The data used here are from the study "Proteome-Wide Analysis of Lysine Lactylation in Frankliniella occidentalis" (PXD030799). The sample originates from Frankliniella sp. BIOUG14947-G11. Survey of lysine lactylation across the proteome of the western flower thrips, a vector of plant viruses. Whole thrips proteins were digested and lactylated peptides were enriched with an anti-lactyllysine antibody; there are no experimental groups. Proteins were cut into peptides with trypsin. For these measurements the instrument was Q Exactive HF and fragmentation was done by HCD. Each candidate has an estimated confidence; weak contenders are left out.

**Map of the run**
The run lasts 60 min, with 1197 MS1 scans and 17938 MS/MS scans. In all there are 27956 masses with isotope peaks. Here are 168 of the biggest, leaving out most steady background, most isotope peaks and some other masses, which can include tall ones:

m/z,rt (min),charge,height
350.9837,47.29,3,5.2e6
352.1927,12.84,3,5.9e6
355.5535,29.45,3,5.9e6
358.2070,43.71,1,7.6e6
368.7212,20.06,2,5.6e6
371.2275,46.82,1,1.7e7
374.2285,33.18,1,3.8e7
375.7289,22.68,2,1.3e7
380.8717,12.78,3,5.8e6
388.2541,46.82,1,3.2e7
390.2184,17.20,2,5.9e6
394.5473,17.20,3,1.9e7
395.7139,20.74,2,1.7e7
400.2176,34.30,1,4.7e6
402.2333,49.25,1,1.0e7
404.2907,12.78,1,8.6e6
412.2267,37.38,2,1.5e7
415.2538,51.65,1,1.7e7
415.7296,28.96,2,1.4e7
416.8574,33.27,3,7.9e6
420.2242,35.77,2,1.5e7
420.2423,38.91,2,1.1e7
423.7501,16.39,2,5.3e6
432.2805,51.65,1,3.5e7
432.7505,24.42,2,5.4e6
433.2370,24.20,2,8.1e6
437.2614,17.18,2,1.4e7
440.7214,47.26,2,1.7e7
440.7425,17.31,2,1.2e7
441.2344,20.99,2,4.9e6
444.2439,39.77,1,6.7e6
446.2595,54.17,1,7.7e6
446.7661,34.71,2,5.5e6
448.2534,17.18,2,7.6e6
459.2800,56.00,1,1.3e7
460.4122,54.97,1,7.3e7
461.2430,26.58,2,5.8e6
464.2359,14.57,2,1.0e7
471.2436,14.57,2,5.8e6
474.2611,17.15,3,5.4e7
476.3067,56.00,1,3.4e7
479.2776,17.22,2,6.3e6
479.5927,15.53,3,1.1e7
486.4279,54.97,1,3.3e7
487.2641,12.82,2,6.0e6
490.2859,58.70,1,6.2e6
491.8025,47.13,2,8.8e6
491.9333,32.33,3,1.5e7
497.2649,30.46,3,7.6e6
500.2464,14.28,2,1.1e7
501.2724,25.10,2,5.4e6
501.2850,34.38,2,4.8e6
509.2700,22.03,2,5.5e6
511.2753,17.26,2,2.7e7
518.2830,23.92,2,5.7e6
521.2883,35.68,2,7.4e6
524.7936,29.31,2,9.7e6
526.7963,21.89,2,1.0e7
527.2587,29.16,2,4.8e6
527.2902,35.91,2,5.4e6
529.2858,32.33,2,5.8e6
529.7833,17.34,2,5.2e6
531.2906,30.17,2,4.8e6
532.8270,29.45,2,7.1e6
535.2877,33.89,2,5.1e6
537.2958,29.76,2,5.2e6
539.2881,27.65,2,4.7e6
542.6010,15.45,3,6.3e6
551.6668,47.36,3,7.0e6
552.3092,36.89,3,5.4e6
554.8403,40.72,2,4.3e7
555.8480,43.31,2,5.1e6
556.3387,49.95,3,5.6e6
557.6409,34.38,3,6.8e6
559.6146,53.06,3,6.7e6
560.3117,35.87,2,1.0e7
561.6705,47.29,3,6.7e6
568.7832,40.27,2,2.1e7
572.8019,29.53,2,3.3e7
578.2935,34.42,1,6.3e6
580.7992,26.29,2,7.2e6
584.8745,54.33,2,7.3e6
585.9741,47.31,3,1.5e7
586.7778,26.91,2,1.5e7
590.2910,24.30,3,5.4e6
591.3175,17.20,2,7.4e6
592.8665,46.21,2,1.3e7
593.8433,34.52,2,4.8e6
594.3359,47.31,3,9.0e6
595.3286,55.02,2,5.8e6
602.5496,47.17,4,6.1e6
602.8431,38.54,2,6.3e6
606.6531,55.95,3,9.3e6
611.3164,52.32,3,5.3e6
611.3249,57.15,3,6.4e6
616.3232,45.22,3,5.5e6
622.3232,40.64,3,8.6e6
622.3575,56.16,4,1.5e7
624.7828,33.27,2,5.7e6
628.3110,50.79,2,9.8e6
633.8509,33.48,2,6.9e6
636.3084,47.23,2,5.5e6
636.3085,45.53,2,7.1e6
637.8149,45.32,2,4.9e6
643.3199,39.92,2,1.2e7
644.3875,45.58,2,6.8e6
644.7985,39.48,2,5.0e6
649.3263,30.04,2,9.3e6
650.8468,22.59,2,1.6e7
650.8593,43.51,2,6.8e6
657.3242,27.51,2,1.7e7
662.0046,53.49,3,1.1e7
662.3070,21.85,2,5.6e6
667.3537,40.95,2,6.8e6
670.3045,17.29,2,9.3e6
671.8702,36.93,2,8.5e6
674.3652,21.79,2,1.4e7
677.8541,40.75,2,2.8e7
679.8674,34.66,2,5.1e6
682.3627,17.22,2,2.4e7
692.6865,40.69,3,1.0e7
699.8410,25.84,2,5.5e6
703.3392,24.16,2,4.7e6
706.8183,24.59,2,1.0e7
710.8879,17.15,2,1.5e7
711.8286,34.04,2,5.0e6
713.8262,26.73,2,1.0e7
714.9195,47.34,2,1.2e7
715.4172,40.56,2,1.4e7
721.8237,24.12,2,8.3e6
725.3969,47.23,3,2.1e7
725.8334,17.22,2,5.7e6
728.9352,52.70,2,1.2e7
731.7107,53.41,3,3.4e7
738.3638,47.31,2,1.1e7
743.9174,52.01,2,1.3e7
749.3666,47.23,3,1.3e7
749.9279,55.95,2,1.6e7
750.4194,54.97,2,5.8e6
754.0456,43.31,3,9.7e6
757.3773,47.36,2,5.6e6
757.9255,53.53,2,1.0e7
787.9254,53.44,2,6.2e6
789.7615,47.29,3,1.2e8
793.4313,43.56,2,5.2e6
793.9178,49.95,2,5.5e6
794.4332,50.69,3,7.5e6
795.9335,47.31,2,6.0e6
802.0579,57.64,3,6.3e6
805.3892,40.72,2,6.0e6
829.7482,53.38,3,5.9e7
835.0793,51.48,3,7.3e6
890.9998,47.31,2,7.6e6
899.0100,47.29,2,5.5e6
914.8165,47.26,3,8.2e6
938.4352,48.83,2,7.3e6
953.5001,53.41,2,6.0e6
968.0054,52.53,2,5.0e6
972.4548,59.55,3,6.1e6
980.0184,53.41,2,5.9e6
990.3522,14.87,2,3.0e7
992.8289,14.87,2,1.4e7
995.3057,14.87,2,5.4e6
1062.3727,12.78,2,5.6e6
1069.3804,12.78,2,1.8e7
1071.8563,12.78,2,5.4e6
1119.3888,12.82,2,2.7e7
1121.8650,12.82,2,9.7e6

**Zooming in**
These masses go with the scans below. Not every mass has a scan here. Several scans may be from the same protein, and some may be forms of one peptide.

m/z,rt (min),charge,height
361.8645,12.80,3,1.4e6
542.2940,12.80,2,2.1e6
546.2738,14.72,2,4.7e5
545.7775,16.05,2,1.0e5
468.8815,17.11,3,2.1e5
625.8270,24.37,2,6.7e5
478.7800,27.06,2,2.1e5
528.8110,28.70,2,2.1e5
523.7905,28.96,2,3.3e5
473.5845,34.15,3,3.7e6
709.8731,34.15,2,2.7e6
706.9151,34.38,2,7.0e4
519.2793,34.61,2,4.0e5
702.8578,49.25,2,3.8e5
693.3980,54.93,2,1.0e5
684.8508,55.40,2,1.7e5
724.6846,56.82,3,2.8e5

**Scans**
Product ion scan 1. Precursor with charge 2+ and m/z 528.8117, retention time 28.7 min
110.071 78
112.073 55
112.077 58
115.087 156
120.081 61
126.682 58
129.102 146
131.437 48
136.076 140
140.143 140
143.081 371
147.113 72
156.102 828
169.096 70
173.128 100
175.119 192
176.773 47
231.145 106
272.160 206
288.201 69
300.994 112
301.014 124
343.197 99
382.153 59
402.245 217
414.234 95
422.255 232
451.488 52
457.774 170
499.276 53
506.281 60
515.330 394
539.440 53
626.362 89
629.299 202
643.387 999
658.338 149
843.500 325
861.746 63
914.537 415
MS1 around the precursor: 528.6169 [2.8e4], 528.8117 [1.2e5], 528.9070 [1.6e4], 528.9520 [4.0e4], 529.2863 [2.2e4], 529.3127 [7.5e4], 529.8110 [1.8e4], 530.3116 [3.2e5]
Interpretation: AAAK(lac)QINLR
P(correct): 90%
Labelled peaks:
175.119: y1
288.201: y2
402.245: y3
515.330: y4
643.387: y5
843.500: y6
422.255: y6^2
914.537: y7
457.774: y7^2
143.081: b2
414.234: b4
626.362: y5-NH3
115.087: a2
272.160: internal-AK(lac)
343.197: internal-AAK(lac)

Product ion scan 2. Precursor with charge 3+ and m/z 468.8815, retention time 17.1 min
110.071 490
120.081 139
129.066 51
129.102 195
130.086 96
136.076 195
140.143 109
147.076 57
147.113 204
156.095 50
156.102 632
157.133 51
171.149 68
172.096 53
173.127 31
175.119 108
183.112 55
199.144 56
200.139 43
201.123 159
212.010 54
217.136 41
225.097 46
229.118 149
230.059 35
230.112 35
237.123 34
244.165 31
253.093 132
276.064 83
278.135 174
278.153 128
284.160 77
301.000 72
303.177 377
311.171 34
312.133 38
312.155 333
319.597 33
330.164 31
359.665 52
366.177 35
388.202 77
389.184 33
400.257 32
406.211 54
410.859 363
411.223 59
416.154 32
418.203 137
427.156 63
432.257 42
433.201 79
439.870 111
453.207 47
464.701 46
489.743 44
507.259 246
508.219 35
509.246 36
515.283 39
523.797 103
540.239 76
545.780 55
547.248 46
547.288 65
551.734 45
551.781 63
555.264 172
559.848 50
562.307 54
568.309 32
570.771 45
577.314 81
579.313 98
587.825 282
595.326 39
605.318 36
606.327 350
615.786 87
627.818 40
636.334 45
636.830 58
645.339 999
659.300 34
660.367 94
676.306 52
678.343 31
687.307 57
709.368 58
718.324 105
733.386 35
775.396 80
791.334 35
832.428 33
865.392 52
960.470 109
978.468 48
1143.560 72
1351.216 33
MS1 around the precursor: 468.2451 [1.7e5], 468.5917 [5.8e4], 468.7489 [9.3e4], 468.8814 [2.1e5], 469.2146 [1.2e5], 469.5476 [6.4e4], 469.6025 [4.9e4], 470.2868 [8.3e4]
Interpretation: SSHDIFYHDQR
P(correct): 99%
Labelled peaks:
175.119: y1
303.177: y2
418.203: y3
555.264: y4
278.135: y4^2
718.324: y5
359.665: y5^2
865.392: y6
433.201: y6^2
978.468: y7
489.743: y7^2
615.786: y9^2
410.859: y9^3
659.300: y10^2
439.870: y10^3
312.133: b3
427.156: b4
540.239: b5
687.307: b6
551.734: b9^2
960.470: y7-H2O
147.076: a2
366.177: internal-HDI
416.154: internal-YHD
453.207: internal-SHDI
110.071: imm. H
120.081: imm. F
136.076: imm. Y

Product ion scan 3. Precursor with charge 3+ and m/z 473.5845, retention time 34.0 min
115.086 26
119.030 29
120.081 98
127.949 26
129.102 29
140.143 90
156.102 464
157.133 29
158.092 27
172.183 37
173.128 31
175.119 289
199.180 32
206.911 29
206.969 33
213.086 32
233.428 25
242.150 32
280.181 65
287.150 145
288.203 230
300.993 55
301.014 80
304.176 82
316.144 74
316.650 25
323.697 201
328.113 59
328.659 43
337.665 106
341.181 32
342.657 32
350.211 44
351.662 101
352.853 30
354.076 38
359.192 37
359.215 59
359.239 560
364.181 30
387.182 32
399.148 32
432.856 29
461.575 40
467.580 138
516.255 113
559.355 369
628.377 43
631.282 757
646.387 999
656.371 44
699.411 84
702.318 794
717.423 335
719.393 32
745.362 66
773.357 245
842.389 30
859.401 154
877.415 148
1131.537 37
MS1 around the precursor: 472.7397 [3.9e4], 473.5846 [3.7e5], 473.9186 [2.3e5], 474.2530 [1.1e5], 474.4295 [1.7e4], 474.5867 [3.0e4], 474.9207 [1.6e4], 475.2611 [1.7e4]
Interpretation: FRPDDAASK(lac)ALR
P(correct): 90%
Labelled peaks:
175.119: y1
288.203: y2
359.239: y3
559.355: y4
280.181: y4^2
646.387: y5
323.697: y5^2
717.423: y6
359.215: y6^2
304.176: b2
516.255: b4
631.282: b5
316.144: b5^2
702.318: b6
351.662: b6^2
773.357: b7
387.182: b7^2
1131.537: b10
158.092: y1-NH3
628.377: y5-H2O
699.411: y6-H2O
350.211: y6-H2O^2
287.150: b2-NH3
342.657: b6-H2O^2
745.362: a7
467.580: precursor-H2O^3
213.086: internal-PD
328.113: internal-PDD
341.181: internal-ASK(lac)-H2O
359.192: internal-ASK(lac)
399.148: internal-PDDA
120.081: imm. F

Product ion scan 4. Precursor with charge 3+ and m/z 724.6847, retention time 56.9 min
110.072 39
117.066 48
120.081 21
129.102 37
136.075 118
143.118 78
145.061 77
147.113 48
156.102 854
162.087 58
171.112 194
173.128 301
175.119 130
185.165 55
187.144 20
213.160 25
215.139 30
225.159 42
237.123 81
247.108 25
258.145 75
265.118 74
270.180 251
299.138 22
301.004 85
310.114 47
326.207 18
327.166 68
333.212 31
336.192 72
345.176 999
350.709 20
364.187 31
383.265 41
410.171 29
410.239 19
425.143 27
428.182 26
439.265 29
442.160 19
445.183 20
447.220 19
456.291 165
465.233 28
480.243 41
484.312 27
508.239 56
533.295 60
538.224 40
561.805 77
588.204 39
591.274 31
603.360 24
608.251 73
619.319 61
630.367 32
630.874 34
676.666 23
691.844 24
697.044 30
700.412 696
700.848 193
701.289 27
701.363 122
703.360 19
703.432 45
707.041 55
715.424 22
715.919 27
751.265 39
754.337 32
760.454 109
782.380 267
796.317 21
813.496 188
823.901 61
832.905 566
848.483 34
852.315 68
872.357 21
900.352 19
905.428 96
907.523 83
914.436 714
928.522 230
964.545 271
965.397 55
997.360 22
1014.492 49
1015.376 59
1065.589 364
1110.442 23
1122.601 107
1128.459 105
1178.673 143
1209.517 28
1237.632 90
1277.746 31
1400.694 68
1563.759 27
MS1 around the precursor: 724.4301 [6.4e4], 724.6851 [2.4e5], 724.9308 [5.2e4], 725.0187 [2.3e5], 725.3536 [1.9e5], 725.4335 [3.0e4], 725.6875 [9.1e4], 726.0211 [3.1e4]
Interpretation: SGK(lac)YTYYDGHDLPFPAIR
P(correct): 90%
Labelled peaks:
175.119: y1
456.291: y4
603.360: y5
700.412: y6
350.709: y6^2
813.496: y7
928.522: y8
1065.589: y9
533.295: y9^2
1122.601: y10
561.805: y10^2
1237.632: y11
619.319: y11^2
1400.694: y12
700.848: y12^2
1563.759: y13
782.380: y13^2
832.905: y14^2
914.436: y15^2
1014.492: y16^2
676.666: y16^3
145.061: b2
345.176: b3
508.239: b4
439.265: y4-NH3
691.844: y12-H2O^2
823.901: y14-H2O^2
905.428: y15-H2O^2
327.166: b3-H2O
591.274: b5-H2O
754.337: b6-H2O
117.066: a2
480.243: a4
237.123: internal-YT-CO
247.108: internal-YT-H2O
258.145: internal-GK(lac)
265.118: internal-YT
310.114: internal-DGH
336.192: internal-K(lac)Y-CO
364.187: internal-K(lac)Y
410.171: internal-YTY-H2O
425.143: internal-DGHD
428.182: internal-YTY
442.160: internal-YYD
447.220: internal-K(lac)YT-H2O
465.233: internal-K(lac)YT
110.072: imm. H
120.081: imm. F
136.075: imm. Y

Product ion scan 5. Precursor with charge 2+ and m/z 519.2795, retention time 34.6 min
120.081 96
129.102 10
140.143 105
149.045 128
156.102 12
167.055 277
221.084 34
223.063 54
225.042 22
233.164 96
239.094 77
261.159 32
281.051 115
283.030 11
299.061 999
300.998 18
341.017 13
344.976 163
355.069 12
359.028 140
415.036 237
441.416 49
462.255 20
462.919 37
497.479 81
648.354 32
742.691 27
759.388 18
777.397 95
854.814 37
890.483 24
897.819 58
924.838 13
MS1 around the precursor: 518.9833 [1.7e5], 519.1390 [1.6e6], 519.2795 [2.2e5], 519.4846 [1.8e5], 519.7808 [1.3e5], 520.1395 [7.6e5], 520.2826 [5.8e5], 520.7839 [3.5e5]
Interpretation: FLESVK(lac)DK
P(correct): 35%
Labelled peaks:
462.255: y3
648.354: y5
777.397: y6
890.483: y7
261.159: b2
129.102: y1-H2O
759.388: b6-NH3
233.164: a2
120.081: imm. F

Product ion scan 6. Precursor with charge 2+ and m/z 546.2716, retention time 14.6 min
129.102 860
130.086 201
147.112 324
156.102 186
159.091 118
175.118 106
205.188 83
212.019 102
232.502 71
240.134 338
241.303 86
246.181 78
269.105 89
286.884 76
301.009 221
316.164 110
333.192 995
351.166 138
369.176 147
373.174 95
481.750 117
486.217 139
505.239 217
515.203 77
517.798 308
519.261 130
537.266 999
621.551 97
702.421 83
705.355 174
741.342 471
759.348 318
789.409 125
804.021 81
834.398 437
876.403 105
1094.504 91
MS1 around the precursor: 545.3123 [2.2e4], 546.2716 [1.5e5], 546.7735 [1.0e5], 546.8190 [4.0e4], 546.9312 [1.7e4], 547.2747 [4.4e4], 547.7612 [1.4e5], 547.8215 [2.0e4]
Interpretation: EKEK(lac)GDWK
P(correct): 75%
Labelled peaks:
147.112: y1
333.192: y2
505.239: y4
705.355: y5
834.398: y6
481.750: y7^2
759.348: b6
129.102: y1-H2O
130.086: y1-NH3
316.164: y2-NH3
240.134: b2-H2O
369.176: b3-H2O
741.342: b6-H2O
537.266: precursor-H2O^2
373.174: internal-K(lac)GD
159.091: imm. W

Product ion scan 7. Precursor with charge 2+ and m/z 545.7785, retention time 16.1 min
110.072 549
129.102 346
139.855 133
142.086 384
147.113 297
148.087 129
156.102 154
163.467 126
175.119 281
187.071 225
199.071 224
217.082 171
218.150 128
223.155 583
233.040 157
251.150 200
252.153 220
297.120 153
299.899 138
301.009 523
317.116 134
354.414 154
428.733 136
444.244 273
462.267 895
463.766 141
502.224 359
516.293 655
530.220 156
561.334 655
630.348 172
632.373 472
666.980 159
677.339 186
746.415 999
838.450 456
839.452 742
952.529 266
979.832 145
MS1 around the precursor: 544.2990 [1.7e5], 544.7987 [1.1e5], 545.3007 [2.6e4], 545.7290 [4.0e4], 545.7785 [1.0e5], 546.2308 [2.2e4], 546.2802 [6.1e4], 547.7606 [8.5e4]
Interpretation: DTQNAVSK(lac)R
P(correct): 90%
Labelled peaks:
175.119: y1
462.267: y3
561.334: y4
632.373: y5
746.415: y6
217.082: b2
530.220: b5
428.733: y7-H2O^2
199.071: b2-H2O
502.224: a5

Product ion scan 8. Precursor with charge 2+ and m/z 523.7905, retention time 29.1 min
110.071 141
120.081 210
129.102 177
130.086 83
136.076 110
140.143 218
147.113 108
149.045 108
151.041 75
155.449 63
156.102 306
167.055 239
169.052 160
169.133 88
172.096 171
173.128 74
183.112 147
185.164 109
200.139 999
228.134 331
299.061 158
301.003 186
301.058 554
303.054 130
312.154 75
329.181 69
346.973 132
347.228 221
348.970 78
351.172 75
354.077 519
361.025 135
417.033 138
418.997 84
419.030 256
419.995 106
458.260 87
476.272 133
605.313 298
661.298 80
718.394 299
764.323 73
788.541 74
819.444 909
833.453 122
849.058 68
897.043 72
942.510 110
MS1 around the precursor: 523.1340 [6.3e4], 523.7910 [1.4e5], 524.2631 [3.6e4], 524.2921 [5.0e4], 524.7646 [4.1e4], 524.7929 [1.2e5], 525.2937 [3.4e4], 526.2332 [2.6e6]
Interpretation: NLTLEEK(lac)K
P(correct): 90%
Labelled peaks:
147.113: y1
347.228: y2
476.272: y3
605.313: y4
718.394: y5
819.444: y6
228.134: b2
329.181: b3
129.102: y1-H2O
130.086: y1-NH3
458.260: y3-H2O
312.154: b3-NH3
200.139: a2

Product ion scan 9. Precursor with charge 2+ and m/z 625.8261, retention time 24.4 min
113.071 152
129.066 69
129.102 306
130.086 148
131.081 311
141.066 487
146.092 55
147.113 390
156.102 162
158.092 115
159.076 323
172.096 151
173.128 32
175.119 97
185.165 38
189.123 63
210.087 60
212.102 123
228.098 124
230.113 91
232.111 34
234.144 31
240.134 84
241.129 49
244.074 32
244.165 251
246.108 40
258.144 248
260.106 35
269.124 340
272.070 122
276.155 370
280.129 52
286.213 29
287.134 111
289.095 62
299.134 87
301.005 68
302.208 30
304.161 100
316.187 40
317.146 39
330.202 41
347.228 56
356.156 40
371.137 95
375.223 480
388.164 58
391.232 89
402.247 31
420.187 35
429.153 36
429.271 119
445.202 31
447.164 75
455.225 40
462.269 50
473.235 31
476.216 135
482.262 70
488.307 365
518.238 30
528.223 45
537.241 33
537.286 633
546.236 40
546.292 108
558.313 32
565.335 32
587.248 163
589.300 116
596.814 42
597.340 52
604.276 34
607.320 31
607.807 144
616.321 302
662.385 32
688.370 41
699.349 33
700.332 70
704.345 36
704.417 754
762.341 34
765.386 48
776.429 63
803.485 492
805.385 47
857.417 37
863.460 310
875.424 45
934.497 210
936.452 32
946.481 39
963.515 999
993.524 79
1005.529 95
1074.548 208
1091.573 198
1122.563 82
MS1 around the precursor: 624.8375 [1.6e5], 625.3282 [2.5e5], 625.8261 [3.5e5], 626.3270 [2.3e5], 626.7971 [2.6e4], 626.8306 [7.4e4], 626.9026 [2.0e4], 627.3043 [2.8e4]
Interpretation: ASSAASNK(lac)AFPK
P(correct): 90%
Labelled peaks:
147.113: y1
244.165: y2
391.232: y3
462.269: y4
662.385: y5
776.429: y6
863.460: y7
934.497: y8
1005.529: y9
159.076: b2
246.108: b3
317.146: b4
129.102: y1-H2O
130.086: y1-NH3
1074.548: y10-H2O
141.066: b2-H2O
228.098: b3-H2O
299.134: b4-H2O
131.081: a2
212.102: internal-SAA-H2O
230.113: internal-SAA
473.235: internal-ASNK(lac)

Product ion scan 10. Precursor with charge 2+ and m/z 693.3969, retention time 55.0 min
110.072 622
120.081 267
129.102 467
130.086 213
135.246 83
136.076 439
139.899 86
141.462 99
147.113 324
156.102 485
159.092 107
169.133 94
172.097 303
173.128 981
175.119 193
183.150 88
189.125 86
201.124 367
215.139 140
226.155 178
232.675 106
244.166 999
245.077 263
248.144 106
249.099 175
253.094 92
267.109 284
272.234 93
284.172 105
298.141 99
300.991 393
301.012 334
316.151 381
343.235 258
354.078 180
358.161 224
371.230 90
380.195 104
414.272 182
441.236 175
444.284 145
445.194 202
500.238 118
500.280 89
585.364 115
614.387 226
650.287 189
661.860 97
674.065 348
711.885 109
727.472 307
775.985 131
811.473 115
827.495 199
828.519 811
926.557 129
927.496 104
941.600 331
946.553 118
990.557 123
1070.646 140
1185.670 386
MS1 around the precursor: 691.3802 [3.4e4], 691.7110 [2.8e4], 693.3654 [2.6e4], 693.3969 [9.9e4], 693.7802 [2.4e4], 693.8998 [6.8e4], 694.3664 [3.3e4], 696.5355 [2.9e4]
Interpretation: SLDELTLK(lac)AVPK
P(correct): 90%
Labelled peaks:
147.113: y1
244.166: y2
343.235: y3
414.272: y4
614.387: y5
727.472: y6
828.519: y7
941.600: y8
1070.646: y9
1185.670: y10
201.124: b2
316.151: b3
445.194: b4
129.102: y1-H2O
130.086: y1-NH3
226.155: y2-H2O
298.141: b3-H2O
173.128: a2
215.139: internal-LT
245.077: internal-DE
358.161: internal-LDE
371.230: internal-K(lac)AV

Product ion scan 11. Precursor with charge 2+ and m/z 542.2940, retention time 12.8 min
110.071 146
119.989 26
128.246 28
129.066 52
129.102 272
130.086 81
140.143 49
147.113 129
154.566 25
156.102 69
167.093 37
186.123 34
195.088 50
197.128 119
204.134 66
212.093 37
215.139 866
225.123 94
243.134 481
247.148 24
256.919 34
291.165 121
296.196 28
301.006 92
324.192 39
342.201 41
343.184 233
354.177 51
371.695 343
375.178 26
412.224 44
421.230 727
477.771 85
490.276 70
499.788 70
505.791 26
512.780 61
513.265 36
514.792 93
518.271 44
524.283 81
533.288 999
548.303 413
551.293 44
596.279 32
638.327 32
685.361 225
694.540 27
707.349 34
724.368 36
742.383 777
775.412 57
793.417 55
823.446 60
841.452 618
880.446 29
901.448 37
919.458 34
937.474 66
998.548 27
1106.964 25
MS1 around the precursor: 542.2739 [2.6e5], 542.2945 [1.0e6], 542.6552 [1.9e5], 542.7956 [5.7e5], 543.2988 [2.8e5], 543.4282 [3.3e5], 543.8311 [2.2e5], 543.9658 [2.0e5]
Interpretation: EIVGHGK(lac)SGK
P(correct): 90%
Labelled peaks:
147.113: y1
204.134: y2
291.165: y3
548.303: y5
685.361: y6
343.184: y6^2
742.383: y7
371.695: y7^2
841.452: y8
421.230: y8^2
477.771: y9^2
243.134: b2
342.201: b3
793.417: b7
880.446: b8
937.474: b9
129.102: y1-H2O
130.086: y1-NH3
186.123: y2-H2O
724.368: y7-H2O
823.446: y8-H2O
412.224: y8-H2O^2
225.123: b2-H2O
324.192: b3-H2O
518.271: b5-H2O
775.412: b7-H2O
919.458: b9-H2O
215.139: a2
533.288: precursor-H2O^2
167.093: internal-GH-CO
195.088: internal-GH
110.071: imm. H

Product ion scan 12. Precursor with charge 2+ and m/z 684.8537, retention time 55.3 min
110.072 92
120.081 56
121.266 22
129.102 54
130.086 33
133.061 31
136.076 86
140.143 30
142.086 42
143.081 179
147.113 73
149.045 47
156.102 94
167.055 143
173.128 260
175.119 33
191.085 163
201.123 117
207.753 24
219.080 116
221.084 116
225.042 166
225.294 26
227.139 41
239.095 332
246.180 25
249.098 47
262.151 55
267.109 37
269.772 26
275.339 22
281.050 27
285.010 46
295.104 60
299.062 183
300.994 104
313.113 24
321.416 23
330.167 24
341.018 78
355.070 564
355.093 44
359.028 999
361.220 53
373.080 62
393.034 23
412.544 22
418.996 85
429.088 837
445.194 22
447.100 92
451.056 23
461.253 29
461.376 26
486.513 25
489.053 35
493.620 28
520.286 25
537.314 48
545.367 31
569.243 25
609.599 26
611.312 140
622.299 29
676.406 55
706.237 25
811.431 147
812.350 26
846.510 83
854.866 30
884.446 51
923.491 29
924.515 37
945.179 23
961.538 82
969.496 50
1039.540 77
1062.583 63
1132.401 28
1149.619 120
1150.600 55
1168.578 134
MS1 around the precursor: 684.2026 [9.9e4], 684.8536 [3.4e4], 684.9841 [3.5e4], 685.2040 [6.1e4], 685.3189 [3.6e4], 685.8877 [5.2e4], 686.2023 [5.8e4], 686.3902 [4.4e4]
Interpretation: SIEDLK(lac)SYVSR
P(correct): 75%
Labelled peaks:
175.119: y1
262.151: y2
361.220: y3
611.312: y5
811.431: y6
924.515: y7
1039.540: y8
1168.578: y9
201.123: b2
330.167: b3
445.194: b4
173.128: a2
136.076: imm. Y

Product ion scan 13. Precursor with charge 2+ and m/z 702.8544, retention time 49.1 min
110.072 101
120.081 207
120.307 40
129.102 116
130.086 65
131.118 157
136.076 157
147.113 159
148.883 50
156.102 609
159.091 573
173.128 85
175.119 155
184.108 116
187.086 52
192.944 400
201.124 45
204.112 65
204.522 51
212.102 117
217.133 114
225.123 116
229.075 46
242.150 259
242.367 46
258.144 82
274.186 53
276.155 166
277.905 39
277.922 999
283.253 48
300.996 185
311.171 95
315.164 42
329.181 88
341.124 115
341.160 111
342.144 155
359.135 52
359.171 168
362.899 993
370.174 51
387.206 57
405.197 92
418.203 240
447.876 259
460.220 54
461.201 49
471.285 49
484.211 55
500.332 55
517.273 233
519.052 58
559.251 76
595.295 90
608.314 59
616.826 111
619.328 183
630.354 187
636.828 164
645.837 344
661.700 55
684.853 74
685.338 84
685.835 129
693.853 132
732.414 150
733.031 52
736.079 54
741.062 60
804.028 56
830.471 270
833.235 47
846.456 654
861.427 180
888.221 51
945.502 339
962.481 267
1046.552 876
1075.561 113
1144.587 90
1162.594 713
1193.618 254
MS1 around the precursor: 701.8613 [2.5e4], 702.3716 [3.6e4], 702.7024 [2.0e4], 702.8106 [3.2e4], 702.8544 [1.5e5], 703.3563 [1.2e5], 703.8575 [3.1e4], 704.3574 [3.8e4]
Interpretation: GDWK(lac)NLTLEEK
P(correct): 75%
Labelled peaks:
147.113: y1
276.155: y2
405.197: y3
619.328: y5
732.414: y6
846.456: y7
616.826: y9^2
359.135: b3
559.251: b4
129.102: y1-H2O
130.086: y1-NH3
258.144: y2-H2O
608.314: y9-NH3^2
341.124: b3-H2O
693.853: precursor-H2O^2
311.171: internal-NLT-H2O
329.181: internal-NLT
159.091: imm. W

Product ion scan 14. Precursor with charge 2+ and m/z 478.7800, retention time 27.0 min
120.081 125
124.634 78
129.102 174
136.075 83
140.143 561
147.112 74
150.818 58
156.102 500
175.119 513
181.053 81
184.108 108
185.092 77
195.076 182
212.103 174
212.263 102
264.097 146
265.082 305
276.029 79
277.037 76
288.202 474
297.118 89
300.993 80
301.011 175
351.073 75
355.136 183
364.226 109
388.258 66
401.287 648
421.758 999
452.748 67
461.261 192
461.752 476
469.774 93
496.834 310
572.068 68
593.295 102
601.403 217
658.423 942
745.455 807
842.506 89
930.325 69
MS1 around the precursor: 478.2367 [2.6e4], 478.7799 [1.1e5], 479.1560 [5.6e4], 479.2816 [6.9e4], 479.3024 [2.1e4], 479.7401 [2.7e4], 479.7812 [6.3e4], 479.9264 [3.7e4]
Interpretation: NPSGK(lac)LLR
P(correct): 90%
Labelled peaks:
175.119: y1
288.202: y2
401.287: y3
601.403: y4
658.423: y5
745.455: y6
842.506: y7
421.758: y7^2
212.103: b2
364.226: y6-H2O^2
195.076: b2-NH3
184.108: a2
469.774: precursor-H2O^2
185.092: internal-PS

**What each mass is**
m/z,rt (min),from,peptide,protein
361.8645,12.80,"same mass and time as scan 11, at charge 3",EIVGHGK(lac)SGK,Cytochrome c oxidase subunit 4 (A0A6J1S1U7)
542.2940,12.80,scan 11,EIVGHGK(lac)SGK,Cytochrome c oxidase subunit 4 (A0A6J1S1U7)
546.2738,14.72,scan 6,EKEK(lac)GDWK (uncertain),"Cytochrome c oxidase subunit 4 (A0A6J1S1U7), if the peptide is right"
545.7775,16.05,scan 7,DTQNAVSK(lac)R,Luciferin 4-monooxygenase (A0A6J1SHL7)
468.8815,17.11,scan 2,SSHDIFYHDQR,Cytochrome c oxidase subunit 4 (A0A6J1S1U7)
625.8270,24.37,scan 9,ASSAASNK(lac)AFPK,Glycine cleavage system P protein (A0A9C6XT76)
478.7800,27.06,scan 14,NPSGK(lac)LLR,Luciferin 4-monooxygenase (A0A6J1SHL7)
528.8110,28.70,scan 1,AAAK(lac)QINLR,Glycine cleavage system P protein (A0A9C6XT76)
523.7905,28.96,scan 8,NLTLEEK(lac)K,Cytochrome c oxidase subunit 4 (A0A6J1S1U7)
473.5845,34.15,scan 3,FRPDDAASK(lac)ALR,Cytochrome c oxidase subunit 4 (A0A6J1S1U7)
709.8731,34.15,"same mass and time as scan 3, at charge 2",FRPDDAASK(lac)ALR,Cytochrome c oxidase subunit 4 (A0A6J1S1U7)
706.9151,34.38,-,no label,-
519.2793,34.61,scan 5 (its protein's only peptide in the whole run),FLESVK(lac)DK (only a guess),"Cytochrome c oxidase subunit 5A, mitochondrial (A0A6J1RZZ9), if the peptide is right (rests on one peptide)"
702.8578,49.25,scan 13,GDWK(lac)NLTLEEK (uncertain),"Cytochrome c oxidase subunit 4 (A0A6J1S1U7), if the peptide is right"
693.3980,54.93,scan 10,SLDELTLK(lac)AVPK,Glycine cleavage system P protein (A0A9C6XT76)
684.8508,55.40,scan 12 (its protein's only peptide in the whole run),SIEDLK(lac)SYVSR (uncertain),"Thioredoxin domain-containing protein 5 (A0A6J1S068), if the peptide is right (rests on one peptide)"
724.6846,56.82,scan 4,SGK(lac)YTYYDGHDLPFPAIR,Cytochrome c oxidase subunit 4 (A0A6J1S1U7)

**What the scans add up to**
- Scans 1, 9 and 10: 3 peptides of Glycine cleavage system P protein (LOC113216301, A0A9C6XT76, Frankliniella occidentalis). These scans cover residues 31-42, 68-79 and 435-443 of its 996 residues.
- Scans 2, 3, 4, 8 and 11: 5 peptides of Cytochrome c oxidase subunit 4 (LOC113204162, A0A6J1S1U7, Frankliniella occidentalis). These scans cover residues 21-31, 38-74 and 83-90 of its 181 residues. Scans 6 and 13 may belong here too.
- Scans 7 and 14: 2 peptides of Luciferin 4-monooxygenase (LOC113208062, A0A6J1SHL7, Frankliniella occidentalis). These scans cover residues 319-327 and 525-532 of its 539 residues.